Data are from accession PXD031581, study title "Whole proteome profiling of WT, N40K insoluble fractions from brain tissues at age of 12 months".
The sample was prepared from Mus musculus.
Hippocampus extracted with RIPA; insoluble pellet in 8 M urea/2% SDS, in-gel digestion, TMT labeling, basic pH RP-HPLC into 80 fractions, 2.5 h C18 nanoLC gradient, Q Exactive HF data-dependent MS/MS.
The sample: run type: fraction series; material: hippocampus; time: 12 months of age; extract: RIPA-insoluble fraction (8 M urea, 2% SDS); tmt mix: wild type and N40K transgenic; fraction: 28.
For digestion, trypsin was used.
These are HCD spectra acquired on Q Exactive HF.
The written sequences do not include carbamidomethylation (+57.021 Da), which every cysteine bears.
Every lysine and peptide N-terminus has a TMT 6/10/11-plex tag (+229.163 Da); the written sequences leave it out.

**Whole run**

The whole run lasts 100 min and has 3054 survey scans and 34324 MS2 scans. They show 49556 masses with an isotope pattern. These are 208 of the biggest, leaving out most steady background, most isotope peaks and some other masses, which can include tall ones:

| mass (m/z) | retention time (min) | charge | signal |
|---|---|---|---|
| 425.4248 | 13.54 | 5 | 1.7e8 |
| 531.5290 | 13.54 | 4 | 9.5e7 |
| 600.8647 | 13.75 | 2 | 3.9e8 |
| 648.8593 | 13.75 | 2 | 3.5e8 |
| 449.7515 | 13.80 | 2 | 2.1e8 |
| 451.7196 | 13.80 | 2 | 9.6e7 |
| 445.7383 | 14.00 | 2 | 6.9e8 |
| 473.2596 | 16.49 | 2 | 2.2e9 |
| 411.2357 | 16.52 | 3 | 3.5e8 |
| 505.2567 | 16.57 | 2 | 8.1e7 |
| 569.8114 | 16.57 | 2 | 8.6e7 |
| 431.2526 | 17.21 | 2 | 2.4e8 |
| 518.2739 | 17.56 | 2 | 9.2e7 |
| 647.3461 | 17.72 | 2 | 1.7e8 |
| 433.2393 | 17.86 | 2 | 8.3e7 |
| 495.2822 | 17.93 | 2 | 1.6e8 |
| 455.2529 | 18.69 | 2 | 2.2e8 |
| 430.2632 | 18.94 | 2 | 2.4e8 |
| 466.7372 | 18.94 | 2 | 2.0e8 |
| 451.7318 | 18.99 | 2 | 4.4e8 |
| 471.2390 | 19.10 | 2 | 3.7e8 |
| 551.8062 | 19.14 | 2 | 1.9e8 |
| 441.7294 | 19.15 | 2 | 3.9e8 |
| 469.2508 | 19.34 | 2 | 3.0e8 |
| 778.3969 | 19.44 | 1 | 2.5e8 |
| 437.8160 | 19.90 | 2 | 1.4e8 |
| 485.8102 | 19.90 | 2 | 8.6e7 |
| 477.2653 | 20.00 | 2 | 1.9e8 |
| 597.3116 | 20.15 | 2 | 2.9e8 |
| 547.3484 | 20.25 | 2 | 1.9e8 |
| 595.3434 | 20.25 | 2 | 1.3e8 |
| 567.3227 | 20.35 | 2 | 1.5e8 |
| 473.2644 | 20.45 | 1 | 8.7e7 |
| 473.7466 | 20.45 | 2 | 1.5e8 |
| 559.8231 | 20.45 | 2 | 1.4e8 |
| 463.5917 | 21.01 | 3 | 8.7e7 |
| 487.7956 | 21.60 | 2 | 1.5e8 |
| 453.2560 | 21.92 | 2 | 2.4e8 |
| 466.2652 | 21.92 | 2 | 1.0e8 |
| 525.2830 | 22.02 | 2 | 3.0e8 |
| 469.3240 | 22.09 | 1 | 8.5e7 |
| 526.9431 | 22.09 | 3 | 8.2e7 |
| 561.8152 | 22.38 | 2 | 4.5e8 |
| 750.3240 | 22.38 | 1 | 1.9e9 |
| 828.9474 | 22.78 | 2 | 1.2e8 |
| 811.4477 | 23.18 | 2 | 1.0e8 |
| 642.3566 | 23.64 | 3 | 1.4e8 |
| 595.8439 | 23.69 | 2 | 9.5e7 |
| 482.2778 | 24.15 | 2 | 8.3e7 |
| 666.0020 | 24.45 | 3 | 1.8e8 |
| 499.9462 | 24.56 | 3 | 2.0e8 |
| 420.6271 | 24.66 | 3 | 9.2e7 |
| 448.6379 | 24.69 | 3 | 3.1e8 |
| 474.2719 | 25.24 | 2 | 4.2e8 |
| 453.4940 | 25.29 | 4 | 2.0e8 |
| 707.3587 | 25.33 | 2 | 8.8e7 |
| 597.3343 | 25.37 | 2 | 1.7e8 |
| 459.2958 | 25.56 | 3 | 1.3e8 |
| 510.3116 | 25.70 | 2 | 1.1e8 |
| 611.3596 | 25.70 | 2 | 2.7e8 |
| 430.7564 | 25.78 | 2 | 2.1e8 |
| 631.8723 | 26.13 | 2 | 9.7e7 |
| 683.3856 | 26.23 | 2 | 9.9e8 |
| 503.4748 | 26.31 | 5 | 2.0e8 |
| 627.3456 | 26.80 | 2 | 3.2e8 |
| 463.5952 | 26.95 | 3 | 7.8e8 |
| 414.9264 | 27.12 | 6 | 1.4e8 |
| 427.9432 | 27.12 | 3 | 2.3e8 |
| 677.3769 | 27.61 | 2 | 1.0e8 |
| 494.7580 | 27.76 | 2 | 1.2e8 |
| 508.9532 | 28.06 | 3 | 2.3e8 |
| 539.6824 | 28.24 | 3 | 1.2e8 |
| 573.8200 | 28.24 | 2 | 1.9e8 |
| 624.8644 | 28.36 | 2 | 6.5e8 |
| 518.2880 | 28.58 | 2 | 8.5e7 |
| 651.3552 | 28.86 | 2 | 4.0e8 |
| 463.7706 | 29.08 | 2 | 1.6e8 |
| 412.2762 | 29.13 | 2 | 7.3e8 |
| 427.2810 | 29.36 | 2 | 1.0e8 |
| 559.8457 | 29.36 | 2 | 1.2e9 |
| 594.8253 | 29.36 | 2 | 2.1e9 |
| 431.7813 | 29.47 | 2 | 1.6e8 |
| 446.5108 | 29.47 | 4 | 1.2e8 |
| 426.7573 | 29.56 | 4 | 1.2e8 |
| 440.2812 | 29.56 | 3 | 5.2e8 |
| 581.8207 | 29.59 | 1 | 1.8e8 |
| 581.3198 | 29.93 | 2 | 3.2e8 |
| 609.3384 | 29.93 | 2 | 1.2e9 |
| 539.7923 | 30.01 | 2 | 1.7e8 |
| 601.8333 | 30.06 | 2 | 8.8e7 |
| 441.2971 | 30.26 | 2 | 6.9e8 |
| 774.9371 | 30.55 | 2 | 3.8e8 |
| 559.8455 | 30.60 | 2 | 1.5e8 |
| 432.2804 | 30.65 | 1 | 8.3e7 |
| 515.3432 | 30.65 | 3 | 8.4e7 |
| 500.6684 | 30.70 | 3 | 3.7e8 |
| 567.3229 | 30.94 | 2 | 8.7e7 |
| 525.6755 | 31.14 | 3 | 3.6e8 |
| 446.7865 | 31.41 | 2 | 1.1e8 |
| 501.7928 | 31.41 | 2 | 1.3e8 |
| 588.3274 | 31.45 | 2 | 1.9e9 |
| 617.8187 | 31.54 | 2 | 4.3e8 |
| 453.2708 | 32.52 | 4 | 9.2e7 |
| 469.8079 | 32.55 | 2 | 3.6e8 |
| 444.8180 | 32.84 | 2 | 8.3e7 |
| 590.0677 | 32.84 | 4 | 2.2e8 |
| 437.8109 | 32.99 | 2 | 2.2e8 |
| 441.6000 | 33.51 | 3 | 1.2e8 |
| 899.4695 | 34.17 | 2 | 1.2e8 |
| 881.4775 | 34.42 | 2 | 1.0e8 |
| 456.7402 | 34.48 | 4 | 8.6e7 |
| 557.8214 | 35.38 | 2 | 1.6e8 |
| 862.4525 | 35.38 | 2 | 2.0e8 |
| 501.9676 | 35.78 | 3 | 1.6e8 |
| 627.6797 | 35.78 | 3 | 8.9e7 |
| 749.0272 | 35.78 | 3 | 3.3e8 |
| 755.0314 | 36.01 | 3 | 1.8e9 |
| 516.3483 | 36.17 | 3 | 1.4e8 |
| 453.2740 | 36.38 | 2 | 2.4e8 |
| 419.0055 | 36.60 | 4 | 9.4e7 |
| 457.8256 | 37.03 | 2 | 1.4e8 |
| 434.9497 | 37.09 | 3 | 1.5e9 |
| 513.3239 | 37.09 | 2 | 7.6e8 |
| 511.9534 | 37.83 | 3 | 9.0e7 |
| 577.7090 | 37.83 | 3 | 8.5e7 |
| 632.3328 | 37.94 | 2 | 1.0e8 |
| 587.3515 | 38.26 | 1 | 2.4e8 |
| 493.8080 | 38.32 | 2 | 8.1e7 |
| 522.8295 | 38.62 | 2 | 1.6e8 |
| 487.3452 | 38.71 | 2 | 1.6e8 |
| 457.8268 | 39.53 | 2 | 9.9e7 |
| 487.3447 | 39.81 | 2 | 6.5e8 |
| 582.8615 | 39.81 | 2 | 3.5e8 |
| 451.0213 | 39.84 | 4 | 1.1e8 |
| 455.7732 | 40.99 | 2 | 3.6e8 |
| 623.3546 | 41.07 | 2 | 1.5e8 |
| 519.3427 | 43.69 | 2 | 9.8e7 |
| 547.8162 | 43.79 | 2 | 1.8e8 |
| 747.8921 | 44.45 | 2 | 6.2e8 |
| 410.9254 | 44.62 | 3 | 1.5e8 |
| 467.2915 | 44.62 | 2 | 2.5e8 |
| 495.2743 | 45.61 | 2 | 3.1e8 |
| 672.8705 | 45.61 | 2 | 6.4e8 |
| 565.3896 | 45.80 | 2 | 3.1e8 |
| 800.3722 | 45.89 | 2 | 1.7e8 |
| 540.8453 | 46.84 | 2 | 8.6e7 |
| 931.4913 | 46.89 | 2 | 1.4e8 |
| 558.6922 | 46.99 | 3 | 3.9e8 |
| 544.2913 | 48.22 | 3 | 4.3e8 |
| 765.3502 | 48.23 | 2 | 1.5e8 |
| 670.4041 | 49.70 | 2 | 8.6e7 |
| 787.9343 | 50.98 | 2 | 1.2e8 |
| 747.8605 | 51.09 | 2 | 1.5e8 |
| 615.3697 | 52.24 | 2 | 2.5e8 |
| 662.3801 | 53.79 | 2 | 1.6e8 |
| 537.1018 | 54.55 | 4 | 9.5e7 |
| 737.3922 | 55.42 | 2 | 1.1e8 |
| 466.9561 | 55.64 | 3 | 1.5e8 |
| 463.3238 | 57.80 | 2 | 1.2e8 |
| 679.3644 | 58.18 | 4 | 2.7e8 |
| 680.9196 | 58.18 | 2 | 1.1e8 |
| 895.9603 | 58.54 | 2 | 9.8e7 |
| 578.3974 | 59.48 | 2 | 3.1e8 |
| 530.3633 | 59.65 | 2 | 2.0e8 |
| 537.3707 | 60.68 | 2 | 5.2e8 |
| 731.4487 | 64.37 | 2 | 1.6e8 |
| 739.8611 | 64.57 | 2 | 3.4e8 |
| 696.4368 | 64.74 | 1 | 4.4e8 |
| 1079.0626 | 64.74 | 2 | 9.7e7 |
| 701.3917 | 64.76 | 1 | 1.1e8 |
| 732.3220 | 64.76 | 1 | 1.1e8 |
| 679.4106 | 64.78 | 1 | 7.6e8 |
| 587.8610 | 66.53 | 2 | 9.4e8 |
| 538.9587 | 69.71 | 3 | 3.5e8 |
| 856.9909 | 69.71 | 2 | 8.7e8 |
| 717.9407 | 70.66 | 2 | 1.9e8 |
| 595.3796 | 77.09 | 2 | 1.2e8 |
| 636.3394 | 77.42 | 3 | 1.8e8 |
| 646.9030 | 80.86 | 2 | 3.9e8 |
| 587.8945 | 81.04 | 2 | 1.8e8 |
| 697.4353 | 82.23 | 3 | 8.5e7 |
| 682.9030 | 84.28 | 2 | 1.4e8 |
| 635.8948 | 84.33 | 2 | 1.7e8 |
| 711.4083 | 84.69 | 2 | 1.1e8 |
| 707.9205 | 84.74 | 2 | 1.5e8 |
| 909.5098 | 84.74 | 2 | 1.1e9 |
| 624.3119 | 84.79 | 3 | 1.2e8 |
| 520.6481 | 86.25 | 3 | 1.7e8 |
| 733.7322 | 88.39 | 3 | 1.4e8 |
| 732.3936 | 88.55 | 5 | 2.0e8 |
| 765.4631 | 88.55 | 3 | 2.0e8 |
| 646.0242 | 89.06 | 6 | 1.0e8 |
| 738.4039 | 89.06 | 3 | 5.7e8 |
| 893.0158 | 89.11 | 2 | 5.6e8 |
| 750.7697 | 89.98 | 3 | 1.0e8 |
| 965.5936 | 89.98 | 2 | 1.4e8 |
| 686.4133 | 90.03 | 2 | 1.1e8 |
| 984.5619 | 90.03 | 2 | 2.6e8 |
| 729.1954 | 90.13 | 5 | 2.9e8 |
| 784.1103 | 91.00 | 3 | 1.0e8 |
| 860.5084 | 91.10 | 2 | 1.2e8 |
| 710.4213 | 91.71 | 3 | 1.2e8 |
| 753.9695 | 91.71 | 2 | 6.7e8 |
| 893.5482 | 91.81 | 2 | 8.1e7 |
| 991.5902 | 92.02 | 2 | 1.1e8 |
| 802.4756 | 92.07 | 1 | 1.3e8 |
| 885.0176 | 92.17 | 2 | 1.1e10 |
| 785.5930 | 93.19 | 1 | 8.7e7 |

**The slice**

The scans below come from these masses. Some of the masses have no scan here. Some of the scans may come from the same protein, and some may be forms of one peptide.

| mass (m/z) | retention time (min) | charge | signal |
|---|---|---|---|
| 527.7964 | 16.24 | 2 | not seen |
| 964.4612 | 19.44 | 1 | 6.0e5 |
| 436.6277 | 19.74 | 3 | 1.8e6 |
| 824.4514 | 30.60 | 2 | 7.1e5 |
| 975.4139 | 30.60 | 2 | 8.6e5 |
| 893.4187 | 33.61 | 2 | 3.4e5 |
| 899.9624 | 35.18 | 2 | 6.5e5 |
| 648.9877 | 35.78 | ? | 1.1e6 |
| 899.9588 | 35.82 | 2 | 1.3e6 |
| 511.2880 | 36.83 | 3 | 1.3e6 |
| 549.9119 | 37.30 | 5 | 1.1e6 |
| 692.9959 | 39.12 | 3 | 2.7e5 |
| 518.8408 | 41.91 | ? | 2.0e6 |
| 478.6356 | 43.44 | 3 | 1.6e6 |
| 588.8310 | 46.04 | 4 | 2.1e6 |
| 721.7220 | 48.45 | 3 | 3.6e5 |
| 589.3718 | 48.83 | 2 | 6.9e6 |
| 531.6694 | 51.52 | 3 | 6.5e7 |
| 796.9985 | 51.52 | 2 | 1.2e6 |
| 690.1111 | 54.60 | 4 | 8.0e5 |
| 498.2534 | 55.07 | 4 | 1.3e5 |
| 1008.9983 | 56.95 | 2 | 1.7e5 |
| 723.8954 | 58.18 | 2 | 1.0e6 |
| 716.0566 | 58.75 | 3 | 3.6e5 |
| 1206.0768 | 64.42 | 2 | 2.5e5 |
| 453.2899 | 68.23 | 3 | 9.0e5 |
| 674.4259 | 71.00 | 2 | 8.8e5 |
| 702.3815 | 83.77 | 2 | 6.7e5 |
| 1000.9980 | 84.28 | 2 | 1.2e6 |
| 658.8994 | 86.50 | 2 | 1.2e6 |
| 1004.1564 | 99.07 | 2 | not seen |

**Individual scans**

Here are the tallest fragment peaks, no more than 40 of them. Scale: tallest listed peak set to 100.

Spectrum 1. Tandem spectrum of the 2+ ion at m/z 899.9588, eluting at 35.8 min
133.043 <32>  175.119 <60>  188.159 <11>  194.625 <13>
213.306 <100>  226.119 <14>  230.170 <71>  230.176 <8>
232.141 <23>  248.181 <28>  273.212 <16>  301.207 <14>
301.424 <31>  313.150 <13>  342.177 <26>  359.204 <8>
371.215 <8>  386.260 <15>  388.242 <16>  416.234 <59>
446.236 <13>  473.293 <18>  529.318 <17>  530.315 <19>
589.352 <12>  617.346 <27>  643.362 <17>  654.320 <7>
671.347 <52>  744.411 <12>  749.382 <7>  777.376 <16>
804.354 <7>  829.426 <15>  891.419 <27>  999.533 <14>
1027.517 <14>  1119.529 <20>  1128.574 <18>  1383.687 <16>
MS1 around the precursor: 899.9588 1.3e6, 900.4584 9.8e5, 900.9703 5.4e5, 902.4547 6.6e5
Best hit: ADLNQ(deam)GIGEPQSPSR
Match probability: 98%
Source protein: EF-hand domain-containing protein D2 (Efhd2, Q9D8Y0)
Fragment assignments: 175.119 [y1] | 226.119 [PQ internal] | 230.170 [whole tag] | 273.212 [a1] | 301.207 [b1] | 313.150 [PQS internal] | 342.177 [y3-17] | 359.204 [y3] | 388.242 [a2] | 416.234 [b2] | 446.236 [y4] | 529.318 [b3] | 643.362 [b4] | 654.320 [y6-17] | 671.347 [y6] | 829.426 [b6] | 999.533 [b8] | 1027.517 [y10] | 1128.574 [b9] | 1383.687 [y13]

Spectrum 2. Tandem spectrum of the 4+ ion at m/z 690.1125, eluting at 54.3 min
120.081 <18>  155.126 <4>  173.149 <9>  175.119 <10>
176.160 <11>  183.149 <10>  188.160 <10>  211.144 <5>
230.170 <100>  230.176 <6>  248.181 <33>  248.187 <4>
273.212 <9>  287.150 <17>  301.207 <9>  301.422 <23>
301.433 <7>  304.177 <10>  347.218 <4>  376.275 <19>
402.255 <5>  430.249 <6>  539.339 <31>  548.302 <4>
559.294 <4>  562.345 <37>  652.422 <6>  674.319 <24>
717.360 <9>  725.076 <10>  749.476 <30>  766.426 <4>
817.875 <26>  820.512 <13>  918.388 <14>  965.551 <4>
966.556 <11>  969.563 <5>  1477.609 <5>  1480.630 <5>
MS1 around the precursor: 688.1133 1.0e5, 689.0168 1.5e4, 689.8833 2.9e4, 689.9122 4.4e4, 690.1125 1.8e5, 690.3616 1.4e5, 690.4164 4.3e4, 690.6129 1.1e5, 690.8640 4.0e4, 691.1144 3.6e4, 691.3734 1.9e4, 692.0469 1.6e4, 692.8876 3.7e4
Best hit: AEEDEDKEDDFRAPLYK
Match probability: 99%
Source protein: Palmitoyltransferase ZDHHC5 (Zdhhc5, Q8VDZ4)
Fragment assignments: 120.081 [Imm-F] | 183.149 [PL-28 internal] | 211.144 [PL internal] | 230.170 [whole tag] | 273.212 [a1] | 301.207 [b1] | 304.177 [FR internal] | 376.275 [y1] | 402.255 [a2] | 430.249 [b2] | 539.339 [y2] | 559.294 [b3] | 562.345 [y7^2] | 652.422 [y3] | 674.319 [b4] | 717.360 [DEDK internal] | 749.476 [y4] | 817.875 [b10^2] | 820.512 [y5] | 918.388 [b6]

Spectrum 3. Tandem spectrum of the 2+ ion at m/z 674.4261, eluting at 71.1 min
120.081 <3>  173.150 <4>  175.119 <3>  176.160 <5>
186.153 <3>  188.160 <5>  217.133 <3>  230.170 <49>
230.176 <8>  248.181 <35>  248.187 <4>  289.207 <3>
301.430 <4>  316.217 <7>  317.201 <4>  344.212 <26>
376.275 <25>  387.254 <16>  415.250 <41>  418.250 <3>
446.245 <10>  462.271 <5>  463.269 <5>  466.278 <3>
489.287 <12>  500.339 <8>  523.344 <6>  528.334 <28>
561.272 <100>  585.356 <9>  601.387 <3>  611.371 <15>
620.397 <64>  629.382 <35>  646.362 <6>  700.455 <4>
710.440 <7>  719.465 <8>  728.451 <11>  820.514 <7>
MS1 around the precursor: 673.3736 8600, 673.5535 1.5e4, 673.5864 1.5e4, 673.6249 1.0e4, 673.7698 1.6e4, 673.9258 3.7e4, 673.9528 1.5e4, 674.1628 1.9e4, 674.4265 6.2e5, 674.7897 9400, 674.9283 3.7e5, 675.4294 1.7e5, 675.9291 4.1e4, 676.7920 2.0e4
Best hit: NAITVPFK
Match probability: 99%
Source protein: Transcriptional regulator protein Pur-beta (Purb, O35295)
Fragment assignments: 120.081 [Imm-F] | 230.170 [whole tag] | 316.217 [a1] | 344.212 [b1] | 376.275 [y1] | 387.254 [a2] | 415.250 [b2] | 500.339 [a3] | 523.344 [y2] | 528.334 [b3] | 601.387 [a4] | 611.371 [b4-18] | 620.397 [y3] | 629.382 [b4] | 700.455 [a5] | 710.440 [b5-18] | 719.465 [y4] | 728.451 [b5] | 820.514 [y5]

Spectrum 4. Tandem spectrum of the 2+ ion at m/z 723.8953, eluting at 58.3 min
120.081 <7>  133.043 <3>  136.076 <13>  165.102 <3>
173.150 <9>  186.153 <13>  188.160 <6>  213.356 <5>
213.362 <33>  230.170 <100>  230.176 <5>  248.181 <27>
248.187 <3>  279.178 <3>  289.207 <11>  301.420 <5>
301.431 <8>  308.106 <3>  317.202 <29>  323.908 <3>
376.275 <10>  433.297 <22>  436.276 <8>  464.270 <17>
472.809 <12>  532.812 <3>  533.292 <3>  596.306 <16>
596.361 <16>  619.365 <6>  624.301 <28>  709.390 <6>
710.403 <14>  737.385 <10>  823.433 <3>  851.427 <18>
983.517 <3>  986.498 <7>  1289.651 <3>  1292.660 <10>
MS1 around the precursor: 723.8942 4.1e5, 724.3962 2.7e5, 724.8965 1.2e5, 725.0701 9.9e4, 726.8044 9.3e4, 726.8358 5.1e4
Best hit: SFCLNYGK
Match probability: 99%
Source protein: Erythrocyte membrane protein band 4.1 like 1 (Epb41l1, E9PV14)
Fragment assignments: 120.081 [Imm-F] | 133.043 [Imm-C(cam)] | 136.076 [Imm-Y] | 230.170 [whole tag] | 289.207 [a1] | 308.106 [FC internal] | 317.202 [b1] | 376.275 [y1] | 433.297 [y2] | 436.276 [a2] | 464.270 [b2] | 596.306 [a3] | 596.361 [y3] | 624.301 [b3] | 709.390 [a4] | 710.403 [y4] | 737.385 [b4] | 823.433 [a5] | 851.427 [b5] | 983.517 [y6]

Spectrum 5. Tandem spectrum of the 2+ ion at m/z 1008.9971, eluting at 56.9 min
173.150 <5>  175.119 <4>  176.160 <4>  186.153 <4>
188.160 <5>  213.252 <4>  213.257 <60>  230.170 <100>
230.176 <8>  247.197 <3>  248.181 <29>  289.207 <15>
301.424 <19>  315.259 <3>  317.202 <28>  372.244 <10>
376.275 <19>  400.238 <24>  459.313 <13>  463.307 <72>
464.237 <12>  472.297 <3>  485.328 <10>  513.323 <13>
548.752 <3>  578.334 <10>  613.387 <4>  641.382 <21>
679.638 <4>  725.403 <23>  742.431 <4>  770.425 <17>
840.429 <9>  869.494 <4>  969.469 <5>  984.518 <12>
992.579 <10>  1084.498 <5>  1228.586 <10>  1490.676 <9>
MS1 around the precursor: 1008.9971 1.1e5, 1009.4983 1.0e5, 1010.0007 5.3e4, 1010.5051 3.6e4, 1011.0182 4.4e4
Best hit: SM(ox)IQEVDEDFDSK
Match probability: 99%
Source protein: EF-hand domain-containing protein D2 (Efhd2, Q9D8Y0)
Fragment assignments: 230.170 [whole tag] | 289.207 [a1] | 317.202 [b1] | 376.275 [y1] | 400.238 [b2-64] | 463.307 [y2] | 464.237 [b2] | 513.323 [b3-64] | 578.334 [y3] | 641.382 [b4-64] | 725.403 [y4] | 770.425 [b5-64] | 840.429 [y5] | 869.494 [b6-64] | 969.469 [y6] | 984.518 [b7-64] | 1084.498 [y7] | 1228.586 [b9-64] | 1490.676 [b11-64]

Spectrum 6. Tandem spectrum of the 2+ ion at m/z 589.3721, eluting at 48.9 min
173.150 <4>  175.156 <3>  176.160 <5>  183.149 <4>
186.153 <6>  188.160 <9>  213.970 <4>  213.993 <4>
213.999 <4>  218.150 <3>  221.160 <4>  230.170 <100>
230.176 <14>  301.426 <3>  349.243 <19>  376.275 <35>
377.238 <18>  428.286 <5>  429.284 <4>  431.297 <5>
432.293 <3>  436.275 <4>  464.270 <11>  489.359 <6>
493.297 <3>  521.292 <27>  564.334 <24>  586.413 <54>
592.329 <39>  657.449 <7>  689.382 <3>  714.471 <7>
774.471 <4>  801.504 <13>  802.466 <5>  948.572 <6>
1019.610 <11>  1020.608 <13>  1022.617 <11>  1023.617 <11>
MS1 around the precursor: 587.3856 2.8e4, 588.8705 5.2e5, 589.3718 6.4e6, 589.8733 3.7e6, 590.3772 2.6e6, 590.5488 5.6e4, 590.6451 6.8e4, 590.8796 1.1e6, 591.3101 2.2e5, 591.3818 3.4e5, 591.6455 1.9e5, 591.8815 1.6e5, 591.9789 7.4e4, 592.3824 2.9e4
Best hit: FSGAPLK
Match probability: 99%
Source protein: Metaxin (Mtx3, D3YTP3)
Fragment assignments: 230.170 [whole tag] | 349.243 [a1] | 376.275 [y1] | 377.238 [b1] | 436.275 [a2] | 464.270 [b2] | 489.359 [y2] | 493.297 [a3] | 521.292 [b3] | 564.334 [a4] | 586.413 [y3] | 592.329 [b4] | 657.449 [y4] | 689.382 [b5] | 714.471 [y5] | 774.471 [a6] | 801.504 [y6] | 802.466 [b6]

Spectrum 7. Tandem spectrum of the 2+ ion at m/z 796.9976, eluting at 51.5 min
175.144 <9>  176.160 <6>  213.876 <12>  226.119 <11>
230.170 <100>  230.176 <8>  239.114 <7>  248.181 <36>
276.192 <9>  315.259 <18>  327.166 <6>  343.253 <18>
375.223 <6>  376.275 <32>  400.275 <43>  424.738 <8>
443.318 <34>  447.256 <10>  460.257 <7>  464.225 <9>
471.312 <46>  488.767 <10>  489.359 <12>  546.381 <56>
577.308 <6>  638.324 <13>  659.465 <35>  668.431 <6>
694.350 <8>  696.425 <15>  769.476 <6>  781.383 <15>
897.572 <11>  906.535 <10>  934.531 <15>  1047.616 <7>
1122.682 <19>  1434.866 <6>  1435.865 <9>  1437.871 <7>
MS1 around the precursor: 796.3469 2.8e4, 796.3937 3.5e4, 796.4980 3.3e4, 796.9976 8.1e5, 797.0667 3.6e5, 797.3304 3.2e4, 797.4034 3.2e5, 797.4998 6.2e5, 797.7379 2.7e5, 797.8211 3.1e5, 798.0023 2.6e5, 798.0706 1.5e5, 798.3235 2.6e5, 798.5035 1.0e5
Best hit: LGAPQTHLGLK
Match probability: 99%
Source protein: EF-hand domain-containing protein D2 (Efhd2, Q9D8Y0) (or a close relative)
Fragment assignments: 226.119 [PQ internal] | 230.170 [whole tag] | 239.114 [TH internal] | 315.259 [a1] | 327.166 [PQT internal] | 343.253 [b1] | 376.275 [y1] | 400.275 [b2] | 443.318 [a3] | 464.225 [PQTH internal] | 471.312 [b3] | 489.359 [y2] | 546.381 [y3] | 577.308 [PQTHL internal] | 659.465 [y4] | 668.431 [a5] | 696.425 [b5] | 897.572 [y6] | 906.535 [a7] | 934.531 [b7] | 1047.616 [b8] | 1122.682 [y8]

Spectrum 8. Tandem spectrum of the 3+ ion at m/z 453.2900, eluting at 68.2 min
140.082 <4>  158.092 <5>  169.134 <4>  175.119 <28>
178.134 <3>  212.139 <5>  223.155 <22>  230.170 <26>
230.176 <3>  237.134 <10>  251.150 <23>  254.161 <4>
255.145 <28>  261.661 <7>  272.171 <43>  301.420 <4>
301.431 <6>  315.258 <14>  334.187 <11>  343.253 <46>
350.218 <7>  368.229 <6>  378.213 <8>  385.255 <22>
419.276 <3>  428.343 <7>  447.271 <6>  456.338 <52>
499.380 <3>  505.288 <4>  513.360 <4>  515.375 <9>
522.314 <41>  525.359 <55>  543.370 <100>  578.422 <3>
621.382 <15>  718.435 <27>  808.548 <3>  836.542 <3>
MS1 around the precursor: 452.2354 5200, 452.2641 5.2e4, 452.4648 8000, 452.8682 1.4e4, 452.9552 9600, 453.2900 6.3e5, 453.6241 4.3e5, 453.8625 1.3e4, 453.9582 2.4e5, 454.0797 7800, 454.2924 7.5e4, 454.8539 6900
Best hit: LISPPVHLPR
Match probability: 99%
Source protein: Neuropilin-2 (Nrp2, O35375)
Fragment assignments: 158.092 [y1-17] | 175.119 [y1] | 223.155 [HL-28 internal] | 230.170 [whole tag] | 237.134 [VH internal] | 251.150 [HL internal] | 254.161 [y2-18] | 255.145 [y2-17] | 261.661 [y4^2] | 272.171 [y2] | 315.258 [a1] | 334.187 [PVH internal] | 343.253 [b1] | 350.218 [VHL internal] | 368.229 [y3-17] | 385.255 [y3] | 428.343 [a2] | 447.271 [PVHL internal] | 456.338 [b2] | 505.288 [y4-17] | 515.375 [a3] | 522.314 [y4] | 525.359 [b3-18] | 543.370 [b3] | 621.382 [y5] | 718.435 [y6] | 808.548 [a6] | 836.542 [b6]

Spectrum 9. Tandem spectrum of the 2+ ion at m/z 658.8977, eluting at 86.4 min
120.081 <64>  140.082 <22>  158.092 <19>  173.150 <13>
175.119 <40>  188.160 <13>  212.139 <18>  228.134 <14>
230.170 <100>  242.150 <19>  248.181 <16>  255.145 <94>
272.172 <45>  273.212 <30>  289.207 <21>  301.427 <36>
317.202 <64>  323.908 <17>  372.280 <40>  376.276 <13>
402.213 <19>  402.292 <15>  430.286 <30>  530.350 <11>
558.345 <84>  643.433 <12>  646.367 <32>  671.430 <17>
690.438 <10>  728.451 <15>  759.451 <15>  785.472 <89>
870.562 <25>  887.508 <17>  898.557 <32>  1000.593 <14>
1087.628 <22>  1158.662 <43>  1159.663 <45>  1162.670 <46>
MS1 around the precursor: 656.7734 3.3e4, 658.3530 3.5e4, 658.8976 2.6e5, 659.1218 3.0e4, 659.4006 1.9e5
Best hit: SIQIGGLFPR
Match probability: 99%
Source protein: Glutamate receptor 2 (Gria2, P23819)
Fragment assignments: 120.081 [Imm-F] | 158.092 [y1-17] | 175.119 [y1] | 228.134 [IGG internal] | 230.170 [whole tag] | 242.150 [IQ internal] | 255.145 [y2-17] | 272.172 [y2] | 289.207 [a1] | 317.202 [b1] | 402.213 [y3-17] | 402.292 [a2] | 430.286 [b2] | 530.350 [a3] | 558.345 [b3] | 643.433 [a4] | 646.367 [y6] | 671.430 [b4] | 728.451 [b5] | 759.451 [y7] | 785.472 [b6] | 870.562 [a7] | 887.508 [y8] | 898.557 [b7] | 1000.593 [y9]

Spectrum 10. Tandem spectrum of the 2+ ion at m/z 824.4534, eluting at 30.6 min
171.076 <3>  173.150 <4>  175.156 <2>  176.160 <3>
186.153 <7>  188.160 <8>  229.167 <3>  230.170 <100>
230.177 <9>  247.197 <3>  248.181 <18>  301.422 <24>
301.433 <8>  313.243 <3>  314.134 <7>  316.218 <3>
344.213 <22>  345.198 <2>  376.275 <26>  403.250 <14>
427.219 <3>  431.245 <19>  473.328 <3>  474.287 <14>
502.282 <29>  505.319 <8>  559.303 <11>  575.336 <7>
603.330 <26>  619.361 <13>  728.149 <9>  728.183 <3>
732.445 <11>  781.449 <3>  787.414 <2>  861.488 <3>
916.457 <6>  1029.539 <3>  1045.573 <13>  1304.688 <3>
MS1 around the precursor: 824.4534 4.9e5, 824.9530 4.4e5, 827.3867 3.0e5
Best hit: NSATPSELNEK
Match probability: 99%
Source protein: Optineurin (Optn, Q8K3K8)
Fragment assignments: 230.170 [whole tag] | 314.134 [PSE internal] | 316.218 [a1] | 344.213 [b1] | 376.275 [y1] | 403.250 [a2] | 427.219 [PSEL internal] | 431.245 [b2] | 474.287 [a3] | 502.282 [b3] | 505.319 [y2] | 575.336 [a4] | 603.330 [b4] | 619.361 [y3] | 732.445 [y4] | 787.414 [b6] | 861.488 [y5] | 916.457 [b7] | 1029.539 [b8] | 1045.573 [y7] | 1304.688 [y10]

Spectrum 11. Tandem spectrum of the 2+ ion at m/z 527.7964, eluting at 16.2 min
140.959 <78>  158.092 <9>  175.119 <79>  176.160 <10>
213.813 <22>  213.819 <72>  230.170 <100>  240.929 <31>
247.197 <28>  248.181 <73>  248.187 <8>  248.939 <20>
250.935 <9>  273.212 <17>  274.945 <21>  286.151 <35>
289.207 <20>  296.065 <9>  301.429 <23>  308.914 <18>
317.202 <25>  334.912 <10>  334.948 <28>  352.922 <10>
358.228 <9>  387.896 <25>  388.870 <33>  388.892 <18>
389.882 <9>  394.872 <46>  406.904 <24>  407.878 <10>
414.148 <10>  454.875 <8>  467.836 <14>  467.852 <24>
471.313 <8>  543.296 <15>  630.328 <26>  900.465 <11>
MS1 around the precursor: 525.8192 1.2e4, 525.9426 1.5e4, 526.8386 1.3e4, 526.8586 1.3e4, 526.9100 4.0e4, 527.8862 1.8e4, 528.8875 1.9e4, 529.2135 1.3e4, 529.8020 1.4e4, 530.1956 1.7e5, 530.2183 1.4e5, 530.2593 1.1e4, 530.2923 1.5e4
Best hit: SPESHLR
Match probability: 40%
Source protein: Regulator of nonsense transcripts 2 (Upf2, A2AT37), if the peptide is right
Fragment assignments: 158.092 [y1-17] | 175.119 [y1] | 230.170 [whole tag] | 289.207 [a1] | 317.202 [b1] | 543.296 [b3] | 630.328 [b4]

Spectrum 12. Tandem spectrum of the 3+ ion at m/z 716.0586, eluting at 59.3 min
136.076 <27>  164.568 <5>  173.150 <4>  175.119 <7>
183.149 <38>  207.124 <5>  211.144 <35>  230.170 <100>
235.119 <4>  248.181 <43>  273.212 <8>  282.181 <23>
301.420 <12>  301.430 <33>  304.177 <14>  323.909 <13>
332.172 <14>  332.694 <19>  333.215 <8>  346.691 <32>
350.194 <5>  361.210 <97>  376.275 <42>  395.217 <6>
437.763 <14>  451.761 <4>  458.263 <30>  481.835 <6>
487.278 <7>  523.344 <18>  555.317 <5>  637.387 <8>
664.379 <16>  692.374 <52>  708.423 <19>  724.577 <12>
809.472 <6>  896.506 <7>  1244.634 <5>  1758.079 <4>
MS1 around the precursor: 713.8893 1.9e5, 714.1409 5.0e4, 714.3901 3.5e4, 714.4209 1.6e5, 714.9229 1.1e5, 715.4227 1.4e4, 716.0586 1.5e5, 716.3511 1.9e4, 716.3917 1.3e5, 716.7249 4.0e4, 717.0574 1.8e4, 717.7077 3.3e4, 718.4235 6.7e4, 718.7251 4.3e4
Best hit: MPPHPLAYNSTANFK
Match probability: 99%
Source protein: Protein shisa-9 (Shisa9, Q9CZN4)
Fragment assignments: 136.076 [Imm-Y] | 183.149 [PL-28 internal] | 207.124 [PH-28 internal] | 211.144 [PL internal] | 230.170 [whole tag] | 235.119 [PH internal] | 282.181 [PLA internal] | 332.172 [PPH internal] | 333.215 [a1] | 346.691 [b4^2] | 361.210 [b1] | 376.275 [y1] | 395.217 [b5^2] | 451.761 [b6^2] | 458.263 [b2] | 487.278 [b7^2] | 523.344 [y2] | 555.317 [b3] | 637.387 [y3] | 664.379 [a4] | 692.374 [b4] | 708.423 [y4] | 809.472 [y5] | 896.506 [y6]

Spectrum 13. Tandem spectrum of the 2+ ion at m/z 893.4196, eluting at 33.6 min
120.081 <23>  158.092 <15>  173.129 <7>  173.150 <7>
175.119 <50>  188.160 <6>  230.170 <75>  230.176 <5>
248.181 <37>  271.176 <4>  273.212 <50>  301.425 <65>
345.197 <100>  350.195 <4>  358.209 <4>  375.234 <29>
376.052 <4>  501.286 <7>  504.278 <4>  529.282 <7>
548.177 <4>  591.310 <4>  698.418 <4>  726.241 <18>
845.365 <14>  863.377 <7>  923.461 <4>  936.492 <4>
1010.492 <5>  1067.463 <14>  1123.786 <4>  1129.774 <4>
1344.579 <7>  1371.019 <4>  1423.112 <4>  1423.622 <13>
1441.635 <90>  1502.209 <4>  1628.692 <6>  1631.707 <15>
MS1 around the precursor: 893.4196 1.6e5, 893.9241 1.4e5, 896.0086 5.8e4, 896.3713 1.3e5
Best hit: DPSSCSFGQSESLR
Match probability: 99%
Source protein: RNA-binding protein 12B-A (Rbm12b1, Q80YR9) (or a close relative)
Fragment assignments: 120.081 [Imm-F] | 158.092 [y1-17] | 175.119 [y1] | 230.170 [whole tag] | 271.176 [y2-17] | 345.197 [b1] | 358.209 [y3-17] | 375.234 [y3] | 501.286 [a3] | 504.278 [y4] | 529.282 [b3] | 591.310 [y5] | 845.365 [b6-18] | 863.377 [b6] | 923.461 [y8] | 1010.492 [y9] | 1067.463 [b8] | 1344.579 [y12] | 1423.622 [y13-18] | 1441.635 [y13]

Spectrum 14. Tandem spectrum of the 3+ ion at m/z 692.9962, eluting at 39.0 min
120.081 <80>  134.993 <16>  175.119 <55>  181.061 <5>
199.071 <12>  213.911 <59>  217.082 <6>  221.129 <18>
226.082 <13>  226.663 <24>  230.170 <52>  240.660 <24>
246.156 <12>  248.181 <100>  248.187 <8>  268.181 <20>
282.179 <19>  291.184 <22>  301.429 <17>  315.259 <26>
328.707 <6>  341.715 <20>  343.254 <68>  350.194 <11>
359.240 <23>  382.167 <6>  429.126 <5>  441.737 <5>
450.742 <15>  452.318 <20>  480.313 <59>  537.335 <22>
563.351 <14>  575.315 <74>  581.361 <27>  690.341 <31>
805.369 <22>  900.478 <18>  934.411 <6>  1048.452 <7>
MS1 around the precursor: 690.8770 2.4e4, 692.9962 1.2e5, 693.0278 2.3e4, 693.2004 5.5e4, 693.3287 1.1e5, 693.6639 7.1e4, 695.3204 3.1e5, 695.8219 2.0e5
Best hit: LHTFGDENEDDSELAR
Match probability: 99%
Source protein: Netrin-1 (Ntn1, O09118)
Fragment assignments: 120.081 [Imm-F] | 175.119 [y1] | 199.071 [SE-18 internal] | 217.082 [SE internal] | 230.170 [whole tag] | 240.660 [b2^2] | 246.156 [y2] | 282.179 [b3-18^2] | 291.184 [b3^2] | 315.259 [a1] | 343.254 [b1] | 359.240 [y3] | 441.737 [b6-18^2] | 450.742 [b6^2] | 452.318 [a2] | 480.313 [b2] | 563.351 [b3-18] | 575.315 [y5] | 581.361 [b3] | 690.341 [y6] | 805.369 [y7] | 900.478 [b6] | 934.411 [y8] | 1048.452 [y9]

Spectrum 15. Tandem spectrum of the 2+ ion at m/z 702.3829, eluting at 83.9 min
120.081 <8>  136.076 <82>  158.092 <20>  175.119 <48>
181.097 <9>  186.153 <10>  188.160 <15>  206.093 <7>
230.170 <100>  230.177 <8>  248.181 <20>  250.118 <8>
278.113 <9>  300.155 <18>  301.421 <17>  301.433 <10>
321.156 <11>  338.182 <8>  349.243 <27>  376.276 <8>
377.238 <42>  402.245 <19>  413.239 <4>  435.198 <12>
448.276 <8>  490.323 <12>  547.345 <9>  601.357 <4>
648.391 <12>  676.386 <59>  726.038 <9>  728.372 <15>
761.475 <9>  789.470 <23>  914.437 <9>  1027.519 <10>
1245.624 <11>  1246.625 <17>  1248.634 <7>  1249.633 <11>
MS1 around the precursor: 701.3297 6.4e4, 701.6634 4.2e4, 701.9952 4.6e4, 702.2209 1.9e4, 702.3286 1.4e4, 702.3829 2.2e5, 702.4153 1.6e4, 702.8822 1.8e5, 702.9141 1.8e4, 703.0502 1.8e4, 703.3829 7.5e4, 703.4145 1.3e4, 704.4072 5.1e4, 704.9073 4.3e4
Best hit: FLGELYNYR
Match probability: 99%
Source protein: Regulator of nonsense transcripts 2 (Upf2, A2AT37)
Fragment assignments: 120.081 [Imm-F] | 136.076 [Imm-Y] | 158.092 [y1-17] | 175.119 [y1] | 230.170 [whole tag] | 250.118 [YN-28 internal] | 278.113 [YN internal] | 300.155 [LGE internal] | 321.156 [y2-17] | 338.182 [y2] | 349.243 [a1] | 377.238 [b1] | 413.239 [LGEL internal] | 435.198 [y3-17] | 490.323 [b2] | 547.345 [b3] | 648.391 [a4] | 676.386 [b4] | 728.372 [y5] | 761.475 [a5] | 789.470 [b5] | 914.437 [y7] | 1027.519 [y8]

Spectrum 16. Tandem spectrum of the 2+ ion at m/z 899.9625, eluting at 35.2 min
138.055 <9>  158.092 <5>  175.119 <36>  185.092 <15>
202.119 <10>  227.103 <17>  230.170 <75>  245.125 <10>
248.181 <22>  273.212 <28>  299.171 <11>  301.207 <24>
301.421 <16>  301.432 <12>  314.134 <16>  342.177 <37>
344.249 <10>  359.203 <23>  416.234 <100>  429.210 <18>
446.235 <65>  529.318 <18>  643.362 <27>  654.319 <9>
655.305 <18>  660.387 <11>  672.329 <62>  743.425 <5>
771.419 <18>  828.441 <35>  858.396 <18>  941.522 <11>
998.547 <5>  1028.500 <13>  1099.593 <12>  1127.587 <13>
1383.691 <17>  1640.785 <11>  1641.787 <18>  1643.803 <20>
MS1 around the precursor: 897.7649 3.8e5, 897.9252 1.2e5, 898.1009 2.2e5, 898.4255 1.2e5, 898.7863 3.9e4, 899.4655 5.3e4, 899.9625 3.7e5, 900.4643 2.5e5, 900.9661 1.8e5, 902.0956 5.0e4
The same precursor as scan 1. A modification may sit on another residue here, which would move the fragments between the two sites. Shared peaks include that scan's b1, b2, b3, b4, y1, y3, y4 and y13.
Best hit: ADLNQGIGEPQ(deam)SPSR
Match probability: 98%
Source protein: EF-hand domain-containing protein D2 (Efhd2, Q9D8Y0)
Fragment assignments: 158.092 [y1-17] | 175.119 [y1] | 185.092 [SP internal] | 227.103 [EP internal] | 230.170 [whole tag] | 245.125 [y2-17] | 273.212 [a1] | 299.171 [QGI internal] | 301.207 [b1] | 314.134 [PQ(deam)S internal] | 342.177 [y3-17] | 359.203 [y3] | 416.234 [b2] | 429.210 [y4-17] | 446.235 [y4] | 529.318 [b3] | 643.362 [b4] | 654.319 [y6-18] | 655.305 [y6-17] | 672.329 [y6] | 743.425 [a5] | 771.419 [b5] | 828.441 [b6] | 858.396 [y8] | 941.522 [b7] | 998.547 [b8] | 1028.500 [y10] | 1099.593 [a9] | 1127.587 [b9] | 1383.691 [y13]

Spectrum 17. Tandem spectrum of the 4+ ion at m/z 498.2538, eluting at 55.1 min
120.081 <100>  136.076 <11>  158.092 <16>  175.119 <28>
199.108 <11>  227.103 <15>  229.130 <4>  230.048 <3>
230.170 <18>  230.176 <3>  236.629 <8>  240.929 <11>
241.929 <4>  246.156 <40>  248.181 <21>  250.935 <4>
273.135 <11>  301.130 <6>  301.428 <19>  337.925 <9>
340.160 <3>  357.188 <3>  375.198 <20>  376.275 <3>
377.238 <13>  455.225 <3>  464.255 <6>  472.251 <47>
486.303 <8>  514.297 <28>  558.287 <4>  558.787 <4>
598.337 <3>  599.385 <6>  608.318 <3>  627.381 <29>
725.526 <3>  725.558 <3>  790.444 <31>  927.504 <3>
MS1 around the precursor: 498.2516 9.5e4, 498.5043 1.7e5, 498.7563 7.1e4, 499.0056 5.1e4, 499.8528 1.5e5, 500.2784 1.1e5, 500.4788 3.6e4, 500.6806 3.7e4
Best hit: FHIYHMGQAGFPEAR
Match probability: 99%
Source protein: G protein-coupled receptor kinase (GRK6, O70296)
Fragment assignments: 120.081 [Imm-F] | 136.076 [Imm-Y] | 158.092 [y1-17] | 175.119 [y1] | 199.108 [PE-28 internal] | 227.103 [PE internal] | 229.130 [y2-17] | 230.170 [whole tag] | 236.629 [y4^2] | 246.156 [y2] | 273.135 [YH-28 internal] | 301.130 [YH internal] | 357.188 [y3-18] | 375.198 [y3] | 377.238 [b1] | 455.225 [y4-17] | 464.255 [b5^2] | 472.251 [y4] | 486.303 [a2] | 514.297 [b2] | 558.287 [b7^2] | 558.787 [b7^2 M+1] | 599.385 [a3] | 627.381 [b3] | 790.444 [b4] | 927.504 [b5]

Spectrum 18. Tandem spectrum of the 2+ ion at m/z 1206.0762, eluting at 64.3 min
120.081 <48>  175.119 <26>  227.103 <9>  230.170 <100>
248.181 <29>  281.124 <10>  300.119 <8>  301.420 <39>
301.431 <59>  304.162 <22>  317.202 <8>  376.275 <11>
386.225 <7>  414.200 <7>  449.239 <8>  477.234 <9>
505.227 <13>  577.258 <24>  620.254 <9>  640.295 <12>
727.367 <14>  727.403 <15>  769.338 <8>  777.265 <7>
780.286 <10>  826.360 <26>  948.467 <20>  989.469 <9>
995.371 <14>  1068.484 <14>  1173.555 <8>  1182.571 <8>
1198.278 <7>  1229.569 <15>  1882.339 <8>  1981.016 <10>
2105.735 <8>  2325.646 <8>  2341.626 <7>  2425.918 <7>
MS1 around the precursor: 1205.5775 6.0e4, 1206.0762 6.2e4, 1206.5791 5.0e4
Best hit: SCYEGLELGPSPSNIGSEER via the M+1 peak
Match probability: 99%
Source protein: Paraneoplastic antigen Ma3 homolog (Pnma3, Q8JZW8)
Fragment assignments: 175.119 [y1] | 230.170 [whole tag] | 304.162 [y2] | 317.202 [b1] | 449.239 [a2] | 477.234 [b2] | 577.258 [y5] | 640.295 [b3] | 769.338 [b4] | 826.360 [b5] | 1068.484 [b7] | 1229.569 [y12]

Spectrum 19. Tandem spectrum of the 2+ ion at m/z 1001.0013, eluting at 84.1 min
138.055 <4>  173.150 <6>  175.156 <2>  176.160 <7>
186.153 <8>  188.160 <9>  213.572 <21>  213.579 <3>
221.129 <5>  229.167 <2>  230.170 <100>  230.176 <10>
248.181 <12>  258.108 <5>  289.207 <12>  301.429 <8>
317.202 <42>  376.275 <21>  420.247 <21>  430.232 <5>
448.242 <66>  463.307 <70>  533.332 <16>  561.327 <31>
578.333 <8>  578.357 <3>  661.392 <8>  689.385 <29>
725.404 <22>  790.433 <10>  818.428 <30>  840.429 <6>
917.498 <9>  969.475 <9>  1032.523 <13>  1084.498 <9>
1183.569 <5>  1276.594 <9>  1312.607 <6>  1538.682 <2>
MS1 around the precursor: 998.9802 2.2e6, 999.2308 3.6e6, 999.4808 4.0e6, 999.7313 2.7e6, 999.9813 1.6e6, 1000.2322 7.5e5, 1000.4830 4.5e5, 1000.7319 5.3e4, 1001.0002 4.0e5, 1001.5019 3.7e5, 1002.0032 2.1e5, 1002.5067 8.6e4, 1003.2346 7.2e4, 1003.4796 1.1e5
Relative to scan 5, the neutral mass is about 15.99 Da lighter. Shared peaks include that scan's b1, y1, y2, y3, y4, y5, y6 and y7. Moved by the same mass: that scan's b2 to 448.242.
Best hit: SMIQEVDEDFDSK
Match probability: 99%
Source protein: EF-hand domain-containing protein D2 (Efhd2, Q9D8Y0)
Fragment assignments: 230.170 [whole tag] | 258.108 [QE internal] | 289.207 [a1] | 317.202 [b1] | 376.275 [y1] | 420.247 [a2] | 430.232 [b2-18] | 448.242 [b2] | 463.307 [y2] | 533.332 [a3] | 561.327 [b3] | 578.333 [y3] | 661.392 [a4] | 689.385 [b4] | 725.404 [y4] | 790.433 [a5] | 818.428 [b5] | 840.429 [y5] | 917.498 [b6] | 969.475 [y6] | 1032.523 [b7] | 1084.498 [y7] | 1183.569 [y8] | 1276.594 [b9] | 1312.607 [y9] | 1538.682 [b11]

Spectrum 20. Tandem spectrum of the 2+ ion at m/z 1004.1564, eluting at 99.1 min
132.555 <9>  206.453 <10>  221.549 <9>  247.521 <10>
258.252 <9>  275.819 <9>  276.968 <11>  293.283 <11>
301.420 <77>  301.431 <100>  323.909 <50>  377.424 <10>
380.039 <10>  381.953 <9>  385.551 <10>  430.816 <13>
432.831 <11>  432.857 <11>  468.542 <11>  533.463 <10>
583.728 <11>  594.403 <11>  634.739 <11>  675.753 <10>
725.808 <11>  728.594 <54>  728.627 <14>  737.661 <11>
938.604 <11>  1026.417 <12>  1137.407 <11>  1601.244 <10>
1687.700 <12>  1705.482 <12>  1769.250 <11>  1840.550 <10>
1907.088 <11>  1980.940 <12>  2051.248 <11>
Best hit: unassigned

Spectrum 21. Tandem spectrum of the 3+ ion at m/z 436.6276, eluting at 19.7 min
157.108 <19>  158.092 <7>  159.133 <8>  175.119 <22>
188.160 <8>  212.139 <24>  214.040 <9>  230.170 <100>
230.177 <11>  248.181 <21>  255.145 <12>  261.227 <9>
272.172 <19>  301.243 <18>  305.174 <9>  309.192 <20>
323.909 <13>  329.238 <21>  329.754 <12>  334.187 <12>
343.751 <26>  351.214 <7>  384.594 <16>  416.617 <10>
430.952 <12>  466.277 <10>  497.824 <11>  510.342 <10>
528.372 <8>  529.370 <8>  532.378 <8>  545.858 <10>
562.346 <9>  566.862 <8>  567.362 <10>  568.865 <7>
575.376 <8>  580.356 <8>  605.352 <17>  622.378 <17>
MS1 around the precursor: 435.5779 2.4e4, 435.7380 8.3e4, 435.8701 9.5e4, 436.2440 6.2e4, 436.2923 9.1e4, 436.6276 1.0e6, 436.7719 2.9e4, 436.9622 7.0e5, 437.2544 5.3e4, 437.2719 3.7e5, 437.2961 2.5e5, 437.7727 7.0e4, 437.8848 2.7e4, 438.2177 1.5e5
Best hit: VKPPRPR
Match probability: 98%
Source protein: Erythrocyte membrane protein band 4.1 like 1 (Epb41l1, E9PV14)
Fragment assignments: 157.108 [y1-18] | 158.092 [y1-17] | 175.119 [y1] | 230.170 [whole tag] | 255.145 [y2-17] | 272.172 [y2] | 301.243 [a1] | 329.238 [b1] | 343.751 [b2^2] | 351.214 [PPR internal] | 430.952 [p-17^3] | 510.342 [b5-17^2] | 605.352 [y5-17] | 622.378 [y5]

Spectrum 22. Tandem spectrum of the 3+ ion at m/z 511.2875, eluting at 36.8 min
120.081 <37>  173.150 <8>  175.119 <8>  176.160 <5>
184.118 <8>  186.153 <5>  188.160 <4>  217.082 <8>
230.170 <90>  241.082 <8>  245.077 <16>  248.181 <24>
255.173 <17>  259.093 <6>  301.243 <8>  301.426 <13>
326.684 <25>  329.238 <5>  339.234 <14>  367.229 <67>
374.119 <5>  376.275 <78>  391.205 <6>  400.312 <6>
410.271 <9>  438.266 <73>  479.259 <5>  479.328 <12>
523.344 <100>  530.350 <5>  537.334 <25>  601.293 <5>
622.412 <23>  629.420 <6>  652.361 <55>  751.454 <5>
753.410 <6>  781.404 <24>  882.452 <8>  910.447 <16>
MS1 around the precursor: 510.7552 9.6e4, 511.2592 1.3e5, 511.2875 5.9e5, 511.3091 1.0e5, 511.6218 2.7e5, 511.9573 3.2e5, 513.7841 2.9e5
Best hit: HAVDEEVFK
Match probability: 99%
Source protein: Scaffold attachment factor B2 (Safb2, Q80YR5)
Fragment assignments: 120.081 [Imm-F] | 184.118 [b1^2] | 217.082 [DE-28 internal] | 230.170 [whole tag] | 241.082 [EE-18 internal] | 245.077 [DE internal] | 259.093 [EE internal] | 326.684 [b4^2] | 339.234 [a1] | 367.229 [b1] | 374.119 [DEE internal] | 376.275 [y1] | 391.205 [b5^2] | 410.271 [a2] | 438.266 [b2] | 523.344 [y2] | 537.334 [b3] | 622.412 [y3] | 652.361 [b4] | 751.454 [y4] | 753.410 [a5] | 781.404 [b5] | 882.452 [a6] | 910.447 [b6]

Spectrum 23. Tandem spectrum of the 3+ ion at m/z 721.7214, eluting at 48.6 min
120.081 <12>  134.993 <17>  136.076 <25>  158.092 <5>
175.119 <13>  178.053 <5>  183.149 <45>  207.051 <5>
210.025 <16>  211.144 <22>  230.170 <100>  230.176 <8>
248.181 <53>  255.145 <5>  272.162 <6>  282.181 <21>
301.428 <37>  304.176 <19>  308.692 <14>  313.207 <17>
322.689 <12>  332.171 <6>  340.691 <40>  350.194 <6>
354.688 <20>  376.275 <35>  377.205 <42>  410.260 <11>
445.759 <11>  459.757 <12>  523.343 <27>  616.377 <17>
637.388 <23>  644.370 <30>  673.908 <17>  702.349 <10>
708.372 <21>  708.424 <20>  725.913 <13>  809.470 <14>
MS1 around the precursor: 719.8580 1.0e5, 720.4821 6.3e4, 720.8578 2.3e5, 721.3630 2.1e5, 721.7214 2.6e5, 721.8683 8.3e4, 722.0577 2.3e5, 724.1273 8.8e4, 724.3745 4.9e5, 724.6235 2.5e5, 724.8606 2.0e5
Best hit: M(ox)PPHPLAYNSTANFK via the M+1 peak
Match probability: 98%
Source protein: Protein shisa-9 (Shisa9, Q9CZN4)
Fragment assignments: 120.081 [Imm-F] | 136.076 [Imm-Y] | 230.170 [whole tag] | 282.181 [PLA internal] | 332.171 [PPH internal] | 354.688 [b4^2] | 376.275 [y1] | 377.205 [b1] | 410.260 [b2-64] | 459.757 [b6^2] | 523.343 [y2] | 637.388 [y3] | 644.370 [b4-64] | 708.372 [b4] | 708.424 [y4] | 809.470 [y5]

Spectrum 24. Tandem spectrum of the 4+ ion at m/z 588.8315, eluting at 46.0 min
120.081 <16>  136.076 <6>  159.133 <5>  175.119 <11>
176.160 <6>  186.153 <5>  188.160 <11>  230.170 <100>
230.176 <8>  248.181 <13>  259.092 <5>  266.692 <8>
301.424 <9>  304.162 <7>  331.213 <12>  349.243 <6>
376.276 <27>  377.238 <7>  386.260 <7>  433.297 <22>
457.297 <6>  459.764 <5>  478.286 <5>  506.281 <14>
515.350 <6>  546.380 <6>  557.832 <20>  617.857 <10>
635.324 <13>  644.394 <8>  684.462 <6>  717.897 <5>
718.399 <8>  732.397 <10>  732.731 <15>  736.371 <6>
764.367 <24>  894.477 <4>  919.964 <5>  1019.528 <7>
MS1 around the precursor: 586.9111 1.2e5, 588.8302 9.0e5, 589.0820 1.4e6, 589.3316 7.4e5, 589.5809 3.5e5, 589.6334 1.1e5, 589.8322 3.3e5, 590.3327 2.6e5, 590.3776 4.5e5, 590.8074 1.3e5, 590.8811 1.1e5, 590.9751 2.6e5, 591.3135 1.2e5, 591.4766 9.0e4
Best hit: FEEEIKAEQEERK
Match probability: 99%
Source protein: EF-hand domain-containing protein D2 (Efhd2, Q9D8Y0)
Fragment assignments: 120.081 [Imm-F] | 230.170 [whole tag] | 266.692 [y2^2] | 331.213 [y3^2] | 349.243 [a1] | 376.276 [y1] | 377.238 [b1] | 459.764 [y5^2] | 478.286 [a2] | 506.281 [b2] | 515.350 [y2-17] | 617.857 [b6^2] | 635.324 [b3] | 644.394 [y3-17] | 717.897 [b8^2] | 718.399 [b8^2 M+1] | 736.371 [a4] | 764.367 [b4]

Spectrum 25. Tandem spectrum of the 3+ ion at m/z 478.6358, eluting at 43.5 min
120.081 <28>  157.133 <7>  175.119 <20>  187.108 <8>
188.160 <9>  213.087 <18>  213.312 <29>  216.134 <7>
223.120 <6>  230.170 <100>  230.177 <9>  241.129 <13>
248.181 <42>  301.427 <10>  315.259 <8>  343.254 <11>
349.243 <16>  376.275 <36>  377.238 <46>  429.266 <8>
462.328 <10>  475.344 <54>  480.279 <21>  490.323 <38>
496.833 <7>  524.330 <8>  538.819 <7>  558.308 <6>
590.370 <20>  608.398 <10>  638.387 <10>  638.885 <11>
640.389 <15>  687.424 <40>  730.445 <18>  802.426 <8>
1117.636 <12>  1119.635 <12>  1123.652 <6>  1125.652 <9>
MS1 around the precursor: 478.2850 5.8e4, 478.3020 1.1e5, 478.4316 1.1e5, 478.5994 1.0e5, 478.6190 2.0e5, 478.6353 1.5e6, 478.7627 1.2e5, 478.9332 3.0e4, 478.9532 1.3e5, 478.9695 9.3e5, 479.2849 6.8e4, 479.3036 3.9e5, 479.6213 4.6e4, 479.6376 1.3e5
Best hit: FITRPDVK
Match probability: 99%
Source protein: Tubulin-specific chaperone D (Tbcd, Q8BYA0)
Fragment assignments: 120.081 [Imm-F] | 213.087 [PD internal] | 230.170 [whole tag] | 349.243 [a1] | 376.275 [y1] | 377.238 [b1] | 462.328 [a2] | 475.344 [y2] | 480.279 [b6^2] | 490.323 [b2] | 590.370 [y3] | 687.424 [y4] | 730.445 [b4-17]

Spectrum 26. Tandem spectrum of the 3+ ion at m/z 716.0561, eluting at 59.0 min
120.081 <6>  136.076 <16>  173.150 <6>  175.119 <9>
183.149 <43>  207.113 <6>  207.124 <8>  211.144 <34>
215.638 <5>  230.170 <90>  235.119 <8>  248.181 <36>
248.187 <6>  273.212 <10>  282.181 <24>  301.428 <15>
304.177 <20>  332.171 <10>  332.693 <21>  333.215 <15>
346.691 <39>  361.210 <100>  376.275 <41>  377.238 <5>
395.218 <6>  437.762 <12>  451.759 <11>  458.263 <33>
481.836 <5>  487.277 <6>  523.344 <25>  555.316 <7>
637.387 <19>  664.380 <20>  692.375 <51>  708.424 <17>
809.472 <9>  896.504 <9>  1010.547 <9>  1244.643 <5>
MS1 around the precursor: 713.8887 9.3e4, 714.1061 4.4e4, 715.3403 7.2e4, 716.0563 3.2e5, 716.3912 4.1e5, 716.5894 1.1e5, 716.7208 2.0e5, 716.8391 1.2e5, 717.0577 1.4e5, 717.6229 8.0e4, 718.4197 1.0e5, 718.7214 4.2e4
Same precursor as scan 12 and at about the same time. Recurring here: that scan's b6^2, b7^2, y1, y2, y3, y4, y5 and y6.
Best hit: MPPHPLAYNSTANFK
Match probability: 99%
Source protein: Protein shisa-9 (Shisa9, Q9CZN4)
Fragment assignments: 120.081 [Imm-F] | 136.076 [Imm-Y] | 183.149 [PL-28 internal] | 207.124 [PH-28 internal] | 211.144 [PL internal] | 230.170 [whole tag] | 235.119 [PH internal] | 282.181 [PLA internal] | 332.171 [PPH internal] | 333.215 [a1] | 346.691 [b4^2] | 361.210 [b1] | 376.275 [y1] | 395.218 [b5^2] | 451.759 [b6^2] | 458.263 [b2] | 487.277 [b7^2] | 523.344 [y2] | 555.316 [b3] | 637.387 [y3] | 664.380 [a4] | 692.375 [b4] | 708.424 [y4] | 809.472 [y5] | 896.504 [y6] | 1010.547 [y7] | 1244.643 [y9]

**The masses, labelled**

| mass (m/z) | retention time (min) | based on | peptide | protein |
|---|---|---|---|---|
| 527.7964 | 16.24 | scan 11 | SPESHLR (only a guess) | Upf2, if the peptide is right |
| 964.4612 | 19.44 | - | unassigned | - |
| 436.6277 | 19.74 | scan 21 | VKPPRPR | Epb41l1 |
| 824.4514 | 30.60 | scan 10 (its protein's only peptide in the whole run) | NSATPSELNEK | Optn (rests on one peptide) |
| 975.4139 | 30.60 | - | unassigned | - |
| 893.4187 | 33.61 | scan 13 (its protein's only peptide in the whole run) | DPSSCSFGQSESLR | Rbm12b1 (or a close relative) (rests on one peptide) |
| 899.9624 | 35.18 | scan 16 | ADLNQGIGEPQ(deam)SPSR | Efhd2 |
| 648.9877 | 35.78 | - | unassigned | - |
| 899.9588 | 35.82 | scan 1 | ADLNQ(deam)GIGEPQSPSR | Efhd2 |
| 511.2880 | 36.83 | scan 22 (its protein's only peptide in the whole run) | HAVDEEVFK | Safb2 (rests on one peptide) |
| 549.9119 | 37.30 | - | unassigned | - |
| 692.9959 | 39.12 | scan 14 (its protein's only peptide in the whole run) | LHTFGDENEDDSELAR | Ntn1 (rests on one peptide) |
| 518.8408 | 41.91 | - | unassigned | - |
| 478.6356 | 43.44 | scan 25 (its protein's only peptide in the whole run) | FITRPDVK | Tbcd (rests on one peptide) |
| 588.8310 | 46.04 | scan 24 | FEEEIKAEQEERK | Efhd2 |
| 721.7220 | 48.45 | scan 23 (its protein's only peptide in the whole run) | M(ox)PPHPLAYNSTANFK via the M+1 peak | Shisa9 (rests on one peptide) |
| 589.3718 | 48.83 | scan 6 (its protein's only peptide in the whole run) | FSGAPLK | Mtx3 (rests on one peptide) |
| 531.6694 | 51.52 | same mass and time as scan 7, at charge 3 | LGAPQTHLGLK | Efhd2 (or a close relative) |
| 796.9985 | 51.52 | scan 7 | LGAPQTHLGLK | Efhd2 (or a close relative) |
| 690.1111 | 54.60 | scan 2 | AEEDEDKEDDFRAPLYK | Zdhhc5 |
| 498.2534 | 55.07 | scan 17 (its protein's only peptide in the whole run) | FHIYHMGQAGFPEAR | GRK6 (rests on one peptide) |
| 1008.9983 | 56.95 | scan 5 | SM(ox)IQEVDEDFDSK | Efhd2 |
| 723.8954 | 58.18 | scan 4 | SFCLNYGK | Epb41l1 |
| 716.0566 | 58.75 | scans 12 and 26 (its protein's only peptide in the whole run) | MPPHPLAYNSTANFK | Shisa9 (rests on one peptide) |
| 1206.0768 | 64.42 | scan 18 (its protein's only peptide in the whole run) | SCYEGLELGPSPSNIGSEER via the M+1 peak | Pnma3 (rests on one peptide) |
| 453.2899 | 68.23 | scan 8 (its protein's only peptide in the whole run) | LISPPVHLPR | Nrp2 (rests on one peptide) |
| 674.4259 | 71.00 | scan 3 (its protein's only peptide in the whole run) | NAITVPFK | Purb (rests on one peptide) |
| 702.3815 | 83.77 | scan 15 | FLGELYNYR | Upf2 |
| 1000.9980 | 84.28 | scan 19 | SMIQEVDEDFDSK | Efhd2 |
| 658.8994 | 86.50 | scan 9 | SIQIGGLFPR | Gria2 |
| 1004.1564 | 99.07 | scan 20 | unassigned | - |

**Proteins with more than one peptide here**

- Scans 1, 5, 7, 16, 19 and 24: 4 peptides of EF-hand domain-containing protein D2 (Efhd2, Q9D8Y0). These scans cover residues 63-77, 124-147 and 207-219 of its 240 residues. 1 of the peptides could also come from a close relative.
- Scans 4 and 21: 2 peptides of Erythrocyte membrane protein band 4.1 like 1 (Epb41l1, E9PV14). These scans cover residues 749-756 and 1245-1251 of its 1556 residues.